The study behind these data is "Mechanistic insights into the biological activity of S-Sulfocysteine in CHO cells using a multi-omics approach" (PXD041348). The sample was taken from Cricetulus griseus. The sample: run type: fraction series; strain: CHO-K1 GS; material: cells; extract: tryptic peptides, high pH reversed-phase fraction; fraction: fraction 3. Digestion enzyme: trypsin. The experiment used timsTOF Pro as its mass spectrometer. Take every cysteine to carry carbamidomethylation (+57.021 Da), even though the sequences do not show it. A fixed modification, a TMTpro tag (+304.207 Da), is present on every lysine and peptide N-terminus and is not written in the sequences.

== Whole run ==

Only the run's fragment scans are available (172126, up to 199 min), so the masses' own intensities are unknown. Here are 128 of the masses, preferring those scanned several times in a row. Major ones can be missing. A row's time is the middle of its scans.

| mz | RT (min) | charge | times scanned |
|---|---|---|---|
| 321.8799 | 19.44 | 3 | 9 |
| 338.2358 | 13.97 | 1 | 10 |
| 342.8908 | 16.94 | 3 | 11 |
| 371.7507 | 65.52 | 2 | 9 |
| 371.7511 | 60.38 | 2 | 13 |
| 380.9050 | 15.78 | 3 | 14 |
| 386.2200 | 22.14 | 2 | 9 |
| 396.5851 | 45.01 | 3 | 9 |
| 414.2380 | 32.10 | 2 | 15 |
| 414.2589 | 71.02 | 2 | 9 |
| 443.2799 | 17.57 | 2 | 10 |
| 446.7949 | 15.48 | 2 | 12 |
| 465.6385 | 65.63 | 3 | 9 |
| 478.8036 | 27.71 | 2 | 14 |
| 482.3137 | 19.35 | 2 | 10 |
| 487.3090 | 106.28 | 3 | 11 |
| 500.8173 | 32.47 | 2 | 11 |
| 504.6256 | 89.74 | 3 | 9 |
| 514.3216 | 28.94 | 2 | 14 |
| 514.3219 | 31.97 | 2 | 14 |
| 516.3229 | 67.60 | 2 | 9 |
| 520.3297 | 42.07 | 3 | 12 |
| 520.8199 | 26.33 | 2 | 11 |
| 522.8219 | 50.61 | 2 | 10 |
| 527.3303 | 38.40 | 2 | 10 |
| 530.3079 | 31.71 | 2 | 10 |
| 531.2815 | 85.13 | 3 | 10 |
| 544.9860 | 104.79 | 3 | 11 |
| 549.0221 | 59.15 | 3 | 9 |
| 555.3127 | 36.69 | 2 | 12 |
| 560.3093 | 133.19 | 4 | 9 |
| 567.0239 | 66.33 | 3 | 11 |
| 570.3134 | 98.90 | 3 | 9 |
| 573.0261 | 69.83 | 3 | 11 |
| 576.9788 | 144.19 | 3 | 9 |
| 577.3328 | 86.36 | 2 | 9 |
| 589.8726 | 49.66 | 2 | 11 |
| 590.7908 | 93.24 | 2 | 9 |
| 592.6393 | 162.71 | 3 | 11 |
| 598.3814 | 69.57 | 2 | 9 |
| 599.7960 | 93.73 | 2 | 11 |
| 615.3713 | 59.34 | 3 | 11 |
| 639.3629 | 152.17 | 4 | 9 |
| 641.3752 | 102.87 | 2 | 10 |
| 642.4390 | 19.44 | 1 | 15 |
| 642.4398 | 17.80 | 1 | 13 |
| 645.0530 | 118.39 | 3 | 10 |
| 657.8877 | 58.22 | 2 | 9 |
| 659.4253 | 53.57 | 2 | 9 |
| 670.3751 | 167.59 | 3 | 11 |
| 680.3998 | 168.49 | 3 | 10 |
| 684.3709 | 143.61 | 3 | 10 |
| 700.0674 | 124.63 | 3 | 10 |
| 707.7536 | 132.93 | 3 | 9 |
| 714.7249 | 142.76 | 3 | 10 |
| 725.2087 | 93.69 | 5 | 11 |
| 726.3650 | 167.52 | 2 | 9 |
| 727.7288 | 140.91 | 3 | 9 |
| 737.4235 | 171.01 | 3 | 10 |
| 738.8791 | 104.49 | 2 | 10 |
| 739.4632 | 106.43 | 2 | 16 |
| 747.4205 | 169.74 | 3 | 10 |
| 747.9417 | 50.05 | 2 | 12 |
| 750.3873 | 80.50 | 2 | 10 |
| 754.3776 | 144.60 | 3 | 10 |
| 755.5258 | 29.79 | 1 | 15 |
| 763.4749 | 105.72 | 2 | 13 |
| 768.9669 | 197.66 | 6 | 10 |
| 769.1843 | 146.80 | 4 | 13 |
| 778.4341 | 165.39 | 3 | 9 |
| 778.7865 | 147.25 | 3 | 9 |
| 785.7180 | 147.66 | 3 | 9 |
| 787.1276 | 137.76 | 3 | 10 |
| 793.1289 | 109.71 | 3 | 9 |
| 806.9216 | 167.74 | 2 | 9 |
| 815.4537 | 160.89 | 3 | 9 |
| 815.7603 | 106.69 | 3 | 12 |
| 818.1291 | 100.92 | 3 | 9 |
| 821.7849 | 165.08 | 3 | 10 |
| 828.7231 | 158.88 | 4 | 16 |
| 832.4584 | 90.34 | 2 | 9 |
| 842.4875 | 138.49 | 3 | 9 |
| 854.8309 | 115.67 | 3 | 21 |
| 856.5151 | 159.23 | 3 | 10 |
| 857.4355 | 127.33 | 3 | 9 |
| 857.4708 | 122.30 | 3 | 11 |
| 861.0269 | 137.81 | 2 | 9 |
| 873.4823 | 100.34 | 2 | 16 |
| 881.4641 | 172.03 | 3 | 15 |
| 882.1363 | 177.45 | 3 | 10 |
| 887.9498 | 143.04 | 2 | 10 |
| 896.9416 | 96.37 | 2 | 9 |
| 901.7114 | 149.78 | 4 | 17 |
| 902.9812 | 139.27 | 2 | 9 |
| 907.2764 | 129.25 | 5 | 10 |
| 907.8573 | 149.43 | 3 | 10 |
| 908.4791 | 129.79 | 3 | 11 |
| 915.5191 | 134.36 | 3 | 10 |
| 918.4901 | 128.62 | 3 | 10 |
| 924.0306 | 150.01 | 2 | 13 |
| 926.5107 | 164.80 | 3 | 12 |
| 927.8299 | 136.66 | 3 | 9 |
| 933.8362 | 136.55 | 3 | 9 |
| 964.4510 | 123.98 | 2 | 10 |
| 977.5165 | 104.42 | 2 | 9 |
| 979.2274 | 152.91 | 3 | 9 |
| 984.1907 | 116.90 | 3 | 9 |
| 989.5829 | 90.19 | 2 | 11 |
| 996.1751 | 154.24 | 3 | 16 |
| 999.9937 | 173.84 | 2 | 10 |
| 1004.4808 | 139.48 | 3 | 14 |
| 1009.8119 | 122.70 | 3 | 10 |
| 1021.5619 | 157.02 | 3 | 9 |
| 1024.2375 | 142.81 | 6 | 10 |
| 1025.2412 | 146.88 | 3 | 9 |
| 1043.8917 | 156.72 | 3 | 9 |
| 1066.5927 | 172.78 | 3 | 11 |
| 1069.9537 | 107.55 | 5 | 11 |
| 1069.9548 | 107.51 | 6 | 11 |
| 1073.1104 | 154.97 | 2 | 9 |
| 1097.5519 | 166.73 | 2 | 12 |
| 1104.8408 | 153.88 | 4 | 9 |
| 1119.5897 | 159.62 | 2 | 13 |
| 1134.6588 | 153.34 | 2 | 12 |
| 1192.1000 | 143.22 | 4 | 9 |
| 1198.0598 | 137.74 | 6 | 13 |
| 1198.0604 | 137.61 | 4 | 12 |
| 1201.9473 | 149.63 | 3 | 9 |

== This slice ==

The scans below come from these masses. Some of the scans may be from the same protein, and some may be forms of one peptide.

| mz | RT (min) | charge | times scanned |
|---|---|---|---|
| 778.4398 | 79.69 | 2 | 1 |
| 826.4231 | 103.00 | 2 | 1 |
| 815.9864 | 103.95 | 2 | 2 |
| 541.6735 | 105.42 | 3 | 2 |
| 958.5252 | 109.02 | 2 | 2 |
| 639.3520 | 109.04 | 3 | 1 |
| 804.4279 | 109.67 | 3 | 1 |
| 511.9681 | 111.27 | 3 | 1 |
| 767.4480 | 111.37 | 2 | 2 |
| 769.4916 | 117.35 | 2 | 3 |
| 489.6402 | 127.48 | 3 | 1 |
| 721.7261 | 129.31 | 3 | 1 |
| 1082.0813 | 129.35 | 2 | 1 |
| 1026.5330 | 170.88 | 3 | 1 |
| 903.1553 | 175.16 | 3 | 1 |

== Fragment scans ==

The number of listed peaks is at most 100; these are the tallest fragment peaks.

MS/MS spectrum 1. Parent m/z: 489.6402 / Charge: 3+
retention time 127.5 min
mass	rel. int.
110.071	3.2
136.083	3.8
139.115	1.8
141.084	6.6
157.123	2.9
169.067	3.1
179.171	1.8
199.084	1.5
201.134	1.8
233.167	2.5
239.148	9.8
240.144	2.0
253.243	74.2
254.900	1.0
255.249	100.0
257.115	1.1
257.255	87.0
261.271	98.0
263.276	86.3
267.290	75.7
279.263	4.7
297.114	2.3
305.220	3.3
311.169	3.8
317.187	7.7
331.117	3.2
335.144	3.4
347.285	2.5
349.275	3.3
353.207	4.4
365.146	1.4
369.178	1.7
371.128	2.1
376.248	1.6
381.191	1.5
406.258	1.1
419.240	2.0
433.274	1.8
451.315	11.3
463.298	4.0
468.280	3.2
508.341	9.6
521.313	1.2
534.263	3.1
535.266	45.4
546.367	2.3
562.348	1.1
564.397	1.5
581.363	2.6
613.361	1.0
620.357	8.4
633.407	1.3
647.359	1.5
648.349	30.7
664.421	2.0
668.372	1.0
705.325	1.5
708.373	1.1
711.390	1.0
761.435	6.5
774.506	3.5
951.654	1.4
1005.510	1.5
ID: DDLLAAIK
Confidence in the match: high
Source protein: Collagen alpha-1(XII) chain (H671_4g11986, A0A061I412)
Fragment annotation: y1 at 451.32; b2 at 535.27; y2 at 564.40; a3 at 620.36; b3 at 648.35; b4 at 761.44

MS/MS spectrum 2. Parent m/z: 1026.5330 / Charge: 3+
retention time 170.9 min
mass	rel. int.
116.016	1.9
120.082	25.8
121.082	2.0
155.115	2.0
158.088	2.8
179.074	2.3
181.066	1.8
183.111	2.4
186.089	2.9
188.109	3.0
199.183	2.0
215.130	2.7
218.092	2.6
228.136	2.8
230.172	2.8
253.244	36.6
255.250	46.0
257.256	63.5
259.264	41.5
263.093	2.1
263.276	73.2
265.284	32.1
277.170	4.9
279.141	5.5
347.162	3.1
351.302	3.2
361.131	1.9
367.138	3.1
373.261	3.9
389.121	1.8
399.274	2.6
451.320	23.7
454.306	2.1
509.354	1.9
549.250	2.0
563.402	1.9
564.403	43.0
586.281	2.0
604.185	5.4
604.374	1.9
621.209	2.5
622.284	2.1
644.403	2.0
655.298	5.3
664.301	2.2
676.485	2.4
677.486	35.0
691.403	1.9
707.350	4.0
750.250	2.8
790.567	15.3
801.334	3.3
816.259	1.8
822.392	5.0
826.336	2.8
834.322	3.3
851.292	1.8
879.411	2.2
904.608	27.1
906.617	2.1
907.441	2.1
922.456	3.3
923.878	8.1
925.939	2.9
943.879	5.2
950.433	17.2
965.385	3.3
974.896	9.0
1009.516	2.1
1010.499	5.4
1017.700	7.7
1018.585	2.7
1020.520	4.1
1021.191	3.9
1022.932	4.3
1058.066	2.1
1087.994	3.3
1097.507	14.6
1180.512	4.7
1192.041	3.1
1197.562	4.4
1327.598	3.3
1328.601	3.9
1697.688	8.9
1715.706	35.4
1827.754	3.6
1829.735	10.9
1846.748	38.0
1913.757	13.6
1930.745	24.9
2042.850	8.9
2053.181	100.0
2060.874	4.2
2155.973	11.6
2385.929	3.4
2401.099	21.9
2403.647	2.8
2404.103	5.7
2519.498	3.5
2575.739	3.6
ID: GESEDGAFTECNNMTLINLLLK
Confidence in the match: very high
Source protein: UDP-N-acetylglucosamine--dolichyl-phosphate N-acetylglucosaminephosphotransferase (DPAGT1, P24140)
Fragment annotation: imm F at 120.08; int(CNN) at 389.12; y1 at 451.32; y6^2 at 509.35; y2 at 564.40; y3 at 677.49; b4 at 707.35; y4 at 790.57; b5 at 822.39; b6 at 879.41; y5 at 904.61; b7 at 950.43; y6 at 1017.70; p-H2O^3 at 1020.52; b8 at 1097.51; b10 at 1327.60; b10 isotope at 1328.60; b13-H2O at 1697.69; b13 at 1715.71; b14-NH3 at 1829.74; b14 at 1846.75; b15-NH3 at 1930.75; b16-H2O at 2042.85; b16 at 2060.87; b17-H2O at 2155.97; b19 at 2401.10

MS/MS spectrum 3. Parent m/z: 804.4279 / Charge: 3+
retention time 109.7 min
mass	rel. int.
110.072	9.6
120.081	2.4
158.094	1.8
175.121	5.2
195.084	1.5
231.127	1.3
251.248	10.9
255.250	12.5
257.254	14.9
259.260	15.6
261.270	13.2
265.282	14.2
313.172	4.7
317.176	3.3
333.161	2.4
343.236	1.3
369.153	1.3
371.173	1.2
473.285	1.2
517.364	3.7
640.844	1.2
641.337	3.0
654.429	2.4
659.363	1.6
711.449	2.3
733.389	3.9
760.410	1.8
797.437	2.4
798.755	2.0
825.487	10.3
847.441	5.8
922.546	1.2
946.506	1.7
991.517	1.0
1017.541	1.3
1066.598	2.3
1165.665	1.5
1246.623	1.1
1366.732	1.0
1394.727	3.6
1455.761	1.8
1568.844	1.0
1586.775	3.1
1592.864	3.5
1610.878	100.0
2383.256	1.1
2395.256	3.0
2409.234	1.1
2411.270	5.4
ID: VIHGNPSGVDNAVSTWGGALR
Confidence in the match: very high
Source protein: Ubiquitin-protein ligase E3B (H671_4g13275, A0A061I590)
Fragment annotation: imm H at 110.07; y1-NH3 at 158.09; y1 at 175.12; y5 at 473.29; b2 at 517.36; b10^2 at 640.84; b3 at 654.43; y6 at 659.36; b4 at 711.45; b12^2 at 733.39; y7 at 760.41; p-NH3^3 at 798.76; b5 at 825.49; y8 at 847.44; b6 at 922.55; y9 at 946.51; y10 at 1017.54; b8 at 1066.60; b9 at 1165.67; y12 at 1246.62; a11 at 1366.73; b11 at 1394.73; y16 at 1586.78; p at 2411.27

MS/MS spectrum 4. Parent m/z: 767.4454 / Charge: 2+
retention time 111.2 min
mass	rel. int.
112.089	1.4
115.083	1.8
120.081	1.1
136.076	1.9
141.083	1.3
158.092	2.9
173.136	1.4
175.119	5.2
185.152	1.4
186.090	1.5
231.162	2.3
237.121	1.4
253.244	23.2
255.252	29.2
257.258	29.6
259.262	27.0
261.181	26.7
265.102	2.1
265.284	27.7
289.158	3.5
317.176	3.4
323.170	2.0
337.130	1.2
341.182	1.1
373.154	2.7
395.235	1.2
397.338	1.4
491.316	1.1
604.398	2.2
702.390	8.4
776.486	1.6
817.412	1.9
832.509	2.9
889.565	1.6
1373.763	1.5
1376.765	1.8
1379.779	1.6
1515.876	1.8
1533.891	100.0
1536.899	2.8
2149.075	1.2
ID: SVLLDAASGQLR
Confidence in the match: high
Source protein: Phospholipase B-like (Plbd2, G3I6T1)
Fragment annotation: y1-NH3 at 158.09; y1 at 175.12; b2 at 491.32; b3 at 604.40; y7 at 702.39; y8 at 817.41; b5 at 832.51; p at 1533.89

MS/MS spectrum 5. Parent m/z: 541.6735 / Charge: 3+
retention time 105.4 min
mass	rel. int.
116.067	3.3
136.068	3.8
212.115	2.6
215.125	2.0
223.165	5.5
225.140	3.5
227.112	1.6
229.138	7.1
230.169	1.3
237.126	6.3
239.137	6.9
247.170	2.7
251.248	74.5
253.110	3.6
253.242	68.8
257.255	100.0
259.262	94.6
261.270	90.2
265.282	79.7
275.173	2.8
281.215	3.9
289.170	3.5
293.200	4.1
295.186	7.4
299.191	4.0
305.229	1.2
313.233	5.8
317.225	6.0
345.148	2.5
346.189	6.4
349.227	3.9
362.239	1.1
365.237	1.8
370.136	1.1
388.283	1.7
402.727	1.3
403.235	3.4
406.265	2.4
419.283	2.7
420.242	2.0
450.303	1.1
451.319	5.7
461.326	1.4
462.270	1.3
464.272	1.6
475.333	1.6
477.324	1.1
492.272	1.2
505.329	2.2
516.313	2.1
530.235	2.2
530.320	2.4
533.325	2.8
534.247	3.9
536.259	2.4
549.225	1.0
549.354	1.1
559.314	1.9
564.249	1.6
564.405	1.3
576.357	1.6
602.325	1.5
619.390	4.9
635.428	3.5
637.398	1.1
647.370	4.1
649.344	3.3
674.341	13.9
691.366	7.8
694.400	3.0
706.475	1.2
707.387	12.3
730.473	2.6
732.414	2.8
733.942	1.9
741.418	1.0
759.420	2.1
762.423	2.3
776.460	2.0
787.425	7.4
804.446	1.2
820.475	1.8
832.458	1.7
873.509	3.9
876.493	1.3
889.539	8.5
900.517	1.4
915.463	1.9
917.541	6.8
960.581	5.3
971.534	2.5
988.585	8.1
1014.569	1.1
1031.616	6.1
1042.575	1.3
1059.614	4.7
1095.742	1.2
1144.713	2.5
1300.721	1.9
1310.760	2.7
Relative to scan 1, the neutral mass is about 156.10 Da heavier. Recurring here: that scan's y1 and y2. Shifted by that mass: scan 1's b2 to 691.37 (b3 here), b3 to 804.45 (b4 here), b4 to 917.54 (b5 here).
ID: RDDLLAAIK
Confidence in the match: high
Source protein: Collagen alpha-1(XII) chain (H671_4g11986, A0A061I412)
Fragment annotation: b3^2 at 346.19; b4^2 at 402.73; y1 at 451.32; b7^2 at 530.32; b2-NH3 at 559.31; y2 at 564.41; b3-NH3 at 674.34; b3 at 691.37; y4 at 706.48; a4 at 776.46; b4-NH3 at 787.43; b4 at 804.45; a5 at 889.54; b5-NH3 at 900.52; b5 at 917.54; a6 at 960.58; b6-NH3 at 971.53; b6 at 988.59; a7 at 1031.62; b7-NH3 at 1042.58; b7 at 1059.61

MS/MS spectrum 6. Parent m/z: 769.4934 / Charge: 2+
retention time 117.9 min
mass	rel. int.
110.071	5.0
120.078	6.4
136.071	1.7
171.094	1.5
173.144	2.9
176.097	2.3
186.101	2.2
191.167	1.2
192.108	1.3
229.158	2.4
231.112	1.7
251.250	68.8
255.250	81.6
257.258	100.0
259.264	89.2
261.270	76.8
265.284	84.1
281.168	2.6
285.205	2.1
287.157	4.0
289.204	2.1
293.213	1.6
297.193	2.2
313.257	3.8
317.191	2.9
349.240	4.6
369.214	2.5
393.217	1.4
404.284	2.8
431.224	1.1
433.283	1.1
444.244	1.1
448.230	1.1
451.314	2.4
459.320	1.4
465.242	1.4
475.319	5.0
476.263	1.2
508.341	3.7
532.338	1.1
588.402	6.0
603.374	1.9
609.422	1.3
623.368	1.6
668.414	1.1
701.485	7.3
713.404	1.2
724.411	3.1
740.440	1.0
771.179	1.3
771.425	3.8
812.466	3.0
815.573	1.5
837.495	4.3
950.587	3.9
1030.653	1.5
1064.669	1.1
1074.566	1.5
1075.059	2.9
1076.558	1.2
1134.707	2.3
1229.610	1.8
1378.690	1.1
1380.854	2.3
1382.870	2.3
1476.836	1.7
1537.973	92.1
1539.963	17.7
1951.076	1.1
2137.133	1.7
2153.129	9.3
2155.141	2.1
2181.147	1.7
ID: VAIIITDGK
Confidence in the match: high
Source protein: Collagen alpha-1(XII) chain (H671_4g11986, A0A061I412)
Fragment annotation: b1 at 404.28; y1 at 451.31; b2 at 475.32; y2 at 508.34; y7^2 at 532.34; b3 at 588.40; y3 at 623.37; b4 at 701.49; y4 at 724.41; y5 at 837.50; y6 at 950.59; b7 at 1030.65; y8 at 1134.71; p at 1537.97

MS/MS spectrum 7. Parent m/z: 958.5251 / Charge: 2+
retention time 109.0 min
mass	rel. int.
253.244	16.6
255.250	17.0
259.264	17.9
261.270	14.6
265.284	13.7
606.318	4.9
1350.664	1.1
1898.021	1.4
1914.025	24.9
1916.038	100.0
ID: WDPSPSAVTGYK
Confidence in the match: low
Source protein: Collagen alpha-1(XII) chain (H671_4g11986, A0A061I412), if the peptide is right
Fragment annotation: b2 at 606.32; p at 1916.04

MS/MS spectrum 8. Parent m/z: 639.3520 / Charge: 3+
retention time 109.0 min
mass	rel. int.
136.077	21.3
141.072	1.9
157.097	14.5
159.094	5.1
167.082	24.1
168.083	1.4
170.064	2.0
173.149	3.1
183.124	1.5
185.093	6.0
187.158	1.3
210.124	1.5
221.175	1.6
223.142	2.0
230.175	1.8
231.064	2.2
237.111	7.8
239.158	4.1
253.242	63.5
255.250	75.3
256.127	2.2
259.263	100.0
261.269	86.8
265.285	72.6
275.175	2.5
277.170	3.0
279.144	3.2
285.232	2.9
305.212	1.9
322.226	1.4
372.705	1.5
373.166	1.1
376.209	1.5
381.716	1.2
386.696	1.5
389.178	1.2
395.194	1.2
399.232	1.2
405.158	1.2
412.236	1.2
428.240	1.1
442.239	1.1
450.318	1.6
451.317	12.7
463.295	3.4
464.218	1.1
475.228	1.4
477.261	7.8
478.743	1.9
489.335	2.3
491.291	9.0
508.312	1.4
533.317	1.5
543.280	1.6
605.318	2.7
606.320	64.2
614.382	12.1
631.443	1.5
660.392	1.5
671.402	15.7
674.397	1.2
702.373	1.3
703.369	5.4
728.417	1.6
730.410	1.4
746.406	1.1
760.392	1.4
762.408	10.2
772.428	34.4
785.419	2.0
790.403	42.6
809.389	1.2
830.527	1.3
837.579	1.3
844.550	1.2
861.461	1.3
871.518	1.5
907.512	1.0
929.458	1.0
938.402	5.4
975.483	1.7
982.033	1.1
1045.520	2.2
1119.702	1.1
ID: WDPSPSAVTGYK
Confidence in the match: very high
Source protein: Collagen alpha-1(XII) chain (H671_4g11986, A0A061I412)
Fragment annotation: imm Y at 136.08; imm W at 159.09; int(PSA) at 256.13; cleaved tag at 305.21; y1 at 451.32; a1 at 463.30; b1 at 491.29; b2 at 606.32; y2 at 614.38; y3 at 671.40; b3 at 703.37; a4 at 762.41; b4 at 790.40; y5 at 871.52; b7 at 1045.52

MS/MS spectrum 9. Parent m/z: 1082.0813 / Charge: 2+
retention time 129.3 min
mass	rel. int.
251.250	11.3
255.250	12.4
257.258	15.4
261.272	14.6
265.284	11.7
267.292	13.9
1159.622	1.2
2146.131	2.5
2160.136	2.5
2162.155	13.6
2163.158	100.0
ID: GGNTMTGDAIDYLVK
Confidence in the match: low
Source protein: Collagen alpha-1(XII) chain (H671_4g11986, A0A061I412), if the peptide is right
Fragment annotation: p at 2163.16

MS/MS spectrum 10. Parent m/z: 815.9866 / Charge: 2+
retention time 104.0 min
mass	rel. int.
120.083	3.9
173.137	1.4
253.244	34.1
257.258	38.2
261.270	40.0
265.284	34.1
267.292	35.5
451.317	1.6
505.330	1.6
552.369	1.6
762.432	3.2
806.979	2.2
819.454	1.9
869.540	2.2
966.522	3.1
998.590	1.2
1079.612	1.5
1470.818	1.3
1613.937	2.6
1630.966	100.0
ID: SLQEGFITK
Confidence in the match: high
Source protein: LOW QUALITY PROTEIN: F-box only protein 6 isoform X2 (LOC100762938, A0A9J7JEQ9)
Fragment annotation: imm F at 120.08; y1 at 451.32; b2 at 505.33; y2 at 552.37; b4 at 762.43; p-H2O^2 at 806.98; b5 at 819.45; y5 at 869.54; b6 at 966.52; y6 at 998.59; b7 at 1079.61; p at 1630.97

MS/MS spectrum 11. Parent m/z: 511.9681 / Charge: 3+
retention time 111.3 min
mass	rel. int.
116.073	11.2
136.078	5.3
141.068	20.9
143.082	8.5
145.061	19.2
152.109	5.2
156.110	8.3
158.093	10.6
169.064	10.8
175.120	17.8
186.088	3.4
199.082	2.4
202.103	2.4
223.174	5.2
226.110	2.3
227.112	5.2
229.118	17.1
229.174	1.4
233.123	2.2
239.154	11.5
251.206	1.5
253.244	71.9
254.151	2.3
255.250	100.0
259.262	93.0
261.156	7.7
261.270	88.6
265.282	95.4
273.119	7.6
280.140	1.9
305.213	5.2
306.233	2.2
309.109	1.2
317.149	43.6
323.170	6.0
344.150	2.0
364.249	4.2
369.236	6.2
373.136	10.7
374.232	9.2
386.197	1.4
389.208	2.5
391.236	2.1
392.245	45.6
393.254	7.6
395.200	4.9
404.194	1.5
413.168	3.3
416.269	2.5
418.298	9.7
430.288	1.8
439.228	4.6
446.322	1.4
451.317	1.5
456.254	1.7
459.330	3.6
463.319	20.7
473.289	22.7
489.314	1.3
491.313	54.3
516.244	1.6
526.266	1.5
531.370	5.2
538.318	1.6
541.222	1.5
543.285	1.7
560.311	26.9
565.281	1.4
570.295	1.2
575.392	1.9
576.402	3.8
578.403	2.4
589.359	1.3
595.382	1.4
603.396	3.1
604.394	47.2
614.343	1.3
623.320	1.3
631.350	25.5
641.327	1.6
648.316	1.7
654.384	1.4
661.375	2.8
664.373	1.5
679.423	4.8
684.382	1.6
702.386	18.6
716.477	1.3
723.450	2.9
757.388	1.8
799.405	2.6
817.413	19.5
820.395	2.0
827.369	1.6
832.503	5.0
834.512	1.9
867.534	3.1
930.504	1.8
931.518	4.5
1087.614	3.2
Same neutral mass as scan 4, in a different charge state and at about the same time. Shared peaks include that scan's b2, b3, b5, y1, y7 and y8.
ID: SVLLDAASGQLR
Confidence in the match: very high
Source protein: Phospholipase B-like (Plbd2, G3I6T1)
Fragment annotation: y1-NH3 at 158.09; y1 at 175.12; int(SGQ) at 273.12; cleaved tag at 305.21; a1 at 364.25; b1 at 392.25; y3 at 416.27; y4-NH3 at 456.25; a2 at 463.32; y4 at 473.29; b2 at 491.31; y5-NH3 at 543.29; y5 at 560.31; a3 at 576.40; b3 at 604.39; y6 at 631.35; y7-H2O at 684.38; y7 at 702.39; y8-H2O at 799.41; y8 at 817.41; b5 at 832.50; y9 at 930.50

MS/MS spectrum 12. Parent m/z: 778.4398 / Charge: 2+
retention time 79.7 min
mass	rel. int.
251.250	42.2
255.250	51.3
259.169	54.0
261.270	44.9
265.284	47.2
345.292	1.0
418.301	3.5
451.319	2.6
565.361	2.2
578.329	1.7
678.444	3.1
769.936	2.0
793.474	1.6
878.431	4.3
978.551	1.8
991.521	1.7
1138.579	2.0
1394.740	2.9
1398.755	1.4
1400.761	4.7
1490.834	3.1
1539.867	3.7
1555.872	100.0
ID: LCGQDLNK
Confidence in the match: high
Source protein: UDP-N-acetylglucosamine--dolichyl-phosphate N-acetylglucosaminephosphotransferase (DPAGT1, P24140)
Fragment annotation: b1 at 418.30; y1 at 451.32; y2 at 565.36; b2 at 578.33; y3 at 678.44; p-NH3^2 at 769.94; y4 at 793.47; b5 at 878.43; y6 at 978.55; b6 at 991.52; y7 at 1138.58; p at 1555.87

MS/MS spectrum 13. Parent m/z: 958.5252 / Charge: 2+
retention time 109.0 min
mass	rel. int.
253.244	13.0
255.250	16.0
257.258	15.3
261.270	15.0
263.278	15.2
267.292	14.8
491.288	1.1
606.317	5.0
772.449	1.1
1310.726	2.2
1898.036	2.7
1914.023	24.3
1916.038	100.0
ID: WDPSPSAVTGYK
Confidence in the match: high
Source protein: Collagen alpha-1(XII) chain (H671_4g11986, A0A061I412)
Fragment annotation: b1 at 491.29; b2 at 606.32; y4 at 772.45; y10 at 1310.73; p at 1916.04

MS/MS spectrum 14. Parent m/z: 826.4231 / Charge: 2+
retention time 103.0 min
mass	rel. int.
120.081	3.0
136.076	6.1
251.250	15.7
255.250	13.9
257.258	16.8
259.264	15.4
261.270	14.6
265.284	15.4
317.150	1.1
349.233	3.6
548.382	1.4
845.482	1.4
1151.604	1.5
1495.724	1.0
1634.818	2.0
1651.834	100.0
ID: TEFNLNQYYR
Confidence in the match: low
Source protein: Collagen alpha-1(XII) chain (H671_4g11986, A0A061I412), if the peptide is right
Fragment annotation: imm F at 120.08; imm Y at 136.08; b7 at 1151.60; p at 1651.83

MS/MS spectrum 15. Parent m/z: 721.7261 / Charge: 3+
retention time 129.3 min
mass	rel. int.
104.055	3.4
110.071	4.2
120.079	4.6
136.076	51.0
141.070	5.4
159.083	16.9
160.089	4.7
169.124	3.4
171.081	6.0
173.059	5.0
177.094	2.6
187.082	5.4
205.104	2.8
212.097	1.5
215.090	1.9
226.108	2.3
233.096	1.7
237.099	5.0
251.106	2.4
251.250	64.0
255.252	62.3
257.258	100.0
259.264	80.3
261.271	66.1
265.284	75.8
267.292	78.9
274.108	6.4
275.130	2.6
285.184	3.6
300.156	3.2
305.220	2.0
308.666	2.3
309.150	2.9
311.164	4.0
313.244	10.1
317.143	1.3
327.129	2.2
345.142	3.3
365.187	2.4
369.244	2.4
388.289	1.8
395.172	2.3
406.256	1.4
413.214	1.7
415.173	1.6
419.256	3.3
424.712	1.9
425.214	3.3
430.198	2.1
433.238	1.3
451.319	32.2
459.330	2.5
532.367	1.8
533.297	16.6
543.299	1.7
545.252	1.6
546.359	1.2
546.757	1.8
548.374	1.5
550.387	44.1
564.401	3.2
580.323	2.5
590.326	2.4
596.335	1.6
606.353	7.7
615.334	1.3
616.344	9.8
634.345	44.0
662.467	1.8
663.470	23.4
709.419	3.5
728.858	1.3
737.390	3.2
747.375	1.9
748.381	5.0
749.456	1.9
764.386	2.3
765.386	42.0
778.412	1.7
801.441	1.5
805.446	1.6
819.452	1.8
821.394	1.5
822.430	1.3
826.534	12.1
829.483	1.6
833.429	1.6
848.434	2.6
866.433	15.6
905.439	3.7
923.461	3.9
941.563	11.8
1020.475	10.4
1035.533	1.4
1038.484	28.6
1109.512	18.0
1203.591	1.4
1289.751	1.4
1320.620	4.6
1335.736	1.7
ID: GGNTMTGDAIDYLVK
Confidence in the match: very high
Source protein: Collagen alpha-1(XII) chain (H671_4g11986, A0A061I412)
Fragment annotation: imm Y at 136.08; int(DAI) at 300.16; int(TGDA) at 345.14; b2 at 419.26; y1 at 451.32; b3 at 533.30; y2 at 550.39; a4 at 606.35; b4 at 634.35; y3 at 663.47; a5 at 737.39; b5-H2O at 747.38; b5 at 765.39; y4 at 826.53; b6 at 866.43; b7-H2O at 905.44; b7 at 923.46; y5 at 941.56; b8-H2O at 1020.48; b8 at 1038.48; b9 at 1109.51

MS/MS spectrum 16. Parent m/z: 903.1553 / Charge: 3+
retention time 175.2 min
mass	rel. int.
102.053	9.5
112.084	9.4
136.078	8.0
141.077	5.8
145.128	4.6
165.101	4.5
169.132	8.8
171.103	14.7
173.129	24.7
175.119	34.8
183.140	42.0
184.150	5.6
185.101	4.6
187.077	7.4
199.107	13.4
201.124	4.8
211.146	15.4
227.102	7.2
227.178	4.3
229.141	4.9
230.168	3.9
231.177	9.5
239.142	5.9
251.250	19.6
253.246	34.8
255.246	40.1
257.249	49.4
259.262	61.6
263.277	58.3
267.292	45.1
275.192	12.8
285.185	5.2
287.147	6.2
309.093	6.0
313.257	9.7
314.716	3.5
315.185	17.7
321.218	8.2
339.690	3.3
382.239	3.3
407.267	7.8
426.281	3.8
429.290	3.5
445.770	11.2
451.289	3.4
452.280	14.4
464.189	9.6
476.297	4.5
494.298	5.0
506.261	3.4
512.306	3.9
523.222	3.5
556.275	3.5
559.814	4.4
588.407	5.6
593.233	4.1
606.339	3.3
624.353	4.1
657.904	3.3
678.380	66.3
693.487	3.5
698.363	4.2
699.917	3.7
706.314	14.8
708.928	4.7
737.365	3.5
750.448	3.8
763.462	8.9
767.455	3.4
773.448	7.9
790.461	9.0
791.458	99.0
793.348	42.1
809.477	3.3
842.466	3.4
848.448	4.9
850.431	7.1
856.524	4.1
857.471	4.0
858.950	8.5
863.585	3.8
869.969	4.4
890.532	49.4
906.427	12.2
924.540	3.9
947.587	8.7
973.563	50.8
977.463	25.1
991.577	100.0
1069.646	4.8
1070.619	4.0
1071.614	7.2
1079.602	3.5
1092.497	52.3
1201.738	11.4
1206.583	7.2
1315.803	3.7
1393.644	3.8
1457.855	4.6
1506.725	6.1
ID: FPEIVTPLLTSIDAISLECER
Confidence in the match: very high
Source protein: Ubiquitin-protein ligase E3B (H671_4g13275, A0A061I590)
Fragment annotation: int(VT-CO) at 173.13; y1 at 175.12; int(TP) at 199.11; int(VT) at 201.12; int(PE) at 227.10; b1 at 452.28; y3 at 464.19; int(PLLTS) at 512.31; y4 at 593.23; b3 at 678.38; y5 at 706.31; a4 at 763.46; b4-H2O at 773.45; b4 at 791.46; y6 at 793.35; y15-NH3^2 at 850.43; y15^2 at 858.95; b5 at 890.53; y7 at 906.43; b6-H2O at 973.56; y8 at 977.46; b6 at 991.58; b7-H2O at 1070.62; y9 at 1092.50; b8 at 1201.74; y12 at 1393.64; y13 at 1506.73

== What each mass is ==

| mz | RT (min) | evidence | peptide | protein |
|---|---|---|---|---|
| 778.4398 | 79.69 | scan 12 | LCGQDLNK | DPAGT1 |
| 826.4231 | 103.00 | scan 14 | TEFNLNQYYR (uncertain) | Collagen alpha-1(XII) chain (A0A061I412), if the peptide is right |
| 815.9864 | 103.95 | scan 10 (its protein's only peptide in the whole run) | SLQEGFITK | LOW QUALITY PROTEIN: F-box only protein 6 isoform X2 (A0A9J7JEQ9) (rests on one peptide) |
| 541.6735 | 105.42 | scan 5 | RDDLLAAIK | Collagen alpha-1(XII) chain (A0A061I412) |
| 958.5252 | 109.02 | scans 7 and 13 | WDPSPSAVTGYK | Collagen alpha-1(XII) chain (A0A061I412) |
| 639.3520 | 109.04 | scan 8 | WDPSPSAVTGYK | Collagen alpha-1(XII) chain (A0A061I412) |
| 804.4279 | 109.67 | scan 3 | VIHGNPSGVDNAVSTWGGALR | Ubiquitin-protein ligase E3B (A0A061I590) |
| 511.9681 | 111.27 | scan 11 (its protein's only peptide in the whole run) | SVLLDAASGQLR | Plbd2 (rests on one peptide) |
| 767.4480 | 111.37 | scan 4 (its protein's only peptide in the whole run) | SVLLDAASGQLR | Plbd2 (rests on one peptide) |
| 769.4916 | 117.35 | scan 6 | VAIIITDGK | Collagen alpha-1(XII) chain (A0A061I412) |
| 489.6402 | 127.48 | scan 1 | DDLLAAIK | Collagen alpha-1(XII) chain (A0A061I412) |
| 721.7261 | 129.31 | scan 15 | GGNTMTGDAIDYLVK | Collagen alpha-1(XII) chain (A0A061I412) |
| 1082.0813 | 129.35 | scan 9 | GGNTMTGDAIDYLVK (uncertain) | Collagen alpha-1(XII) chain (A0A061I412), if the peptide is right |
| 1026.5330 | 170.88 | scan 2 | GESEDGAFTECNNMTLINLLLK | DPAGT1 |
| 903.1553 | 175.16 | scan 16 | FPEIVTPLLTSIDAISLECER | Ubiquitin-protein ligase E3B (A0A061I590) |

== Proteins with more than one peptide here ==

- Scans 1, 5, 6, 8, 13 and 15: 5 peptides of Collagen alpha-1(XII) chain (H671_4g11986, A0A061I412). These scans cover residues 200-208, 214-228, 244-252 and 354-365 of its 3201 residues. Scans 7, 9 and 14 may belong here too.
- Scans 2 and 12: 2 peptides of UDP-N-acetylglucosamine--dolichyl-phosphate N-acetylglucosaminephosphotransferase (DPAGT1, P24140). These scans cover residues 41-48 and 348-369 of its 408 residues.
- Scans 3 and 16: 2 peptides of Ubiquitin-protein ligase E3B (H671_4g13275, A0A061I590). These scans cover residues 1216-1236 and 1278-1298 of its 1416 residues.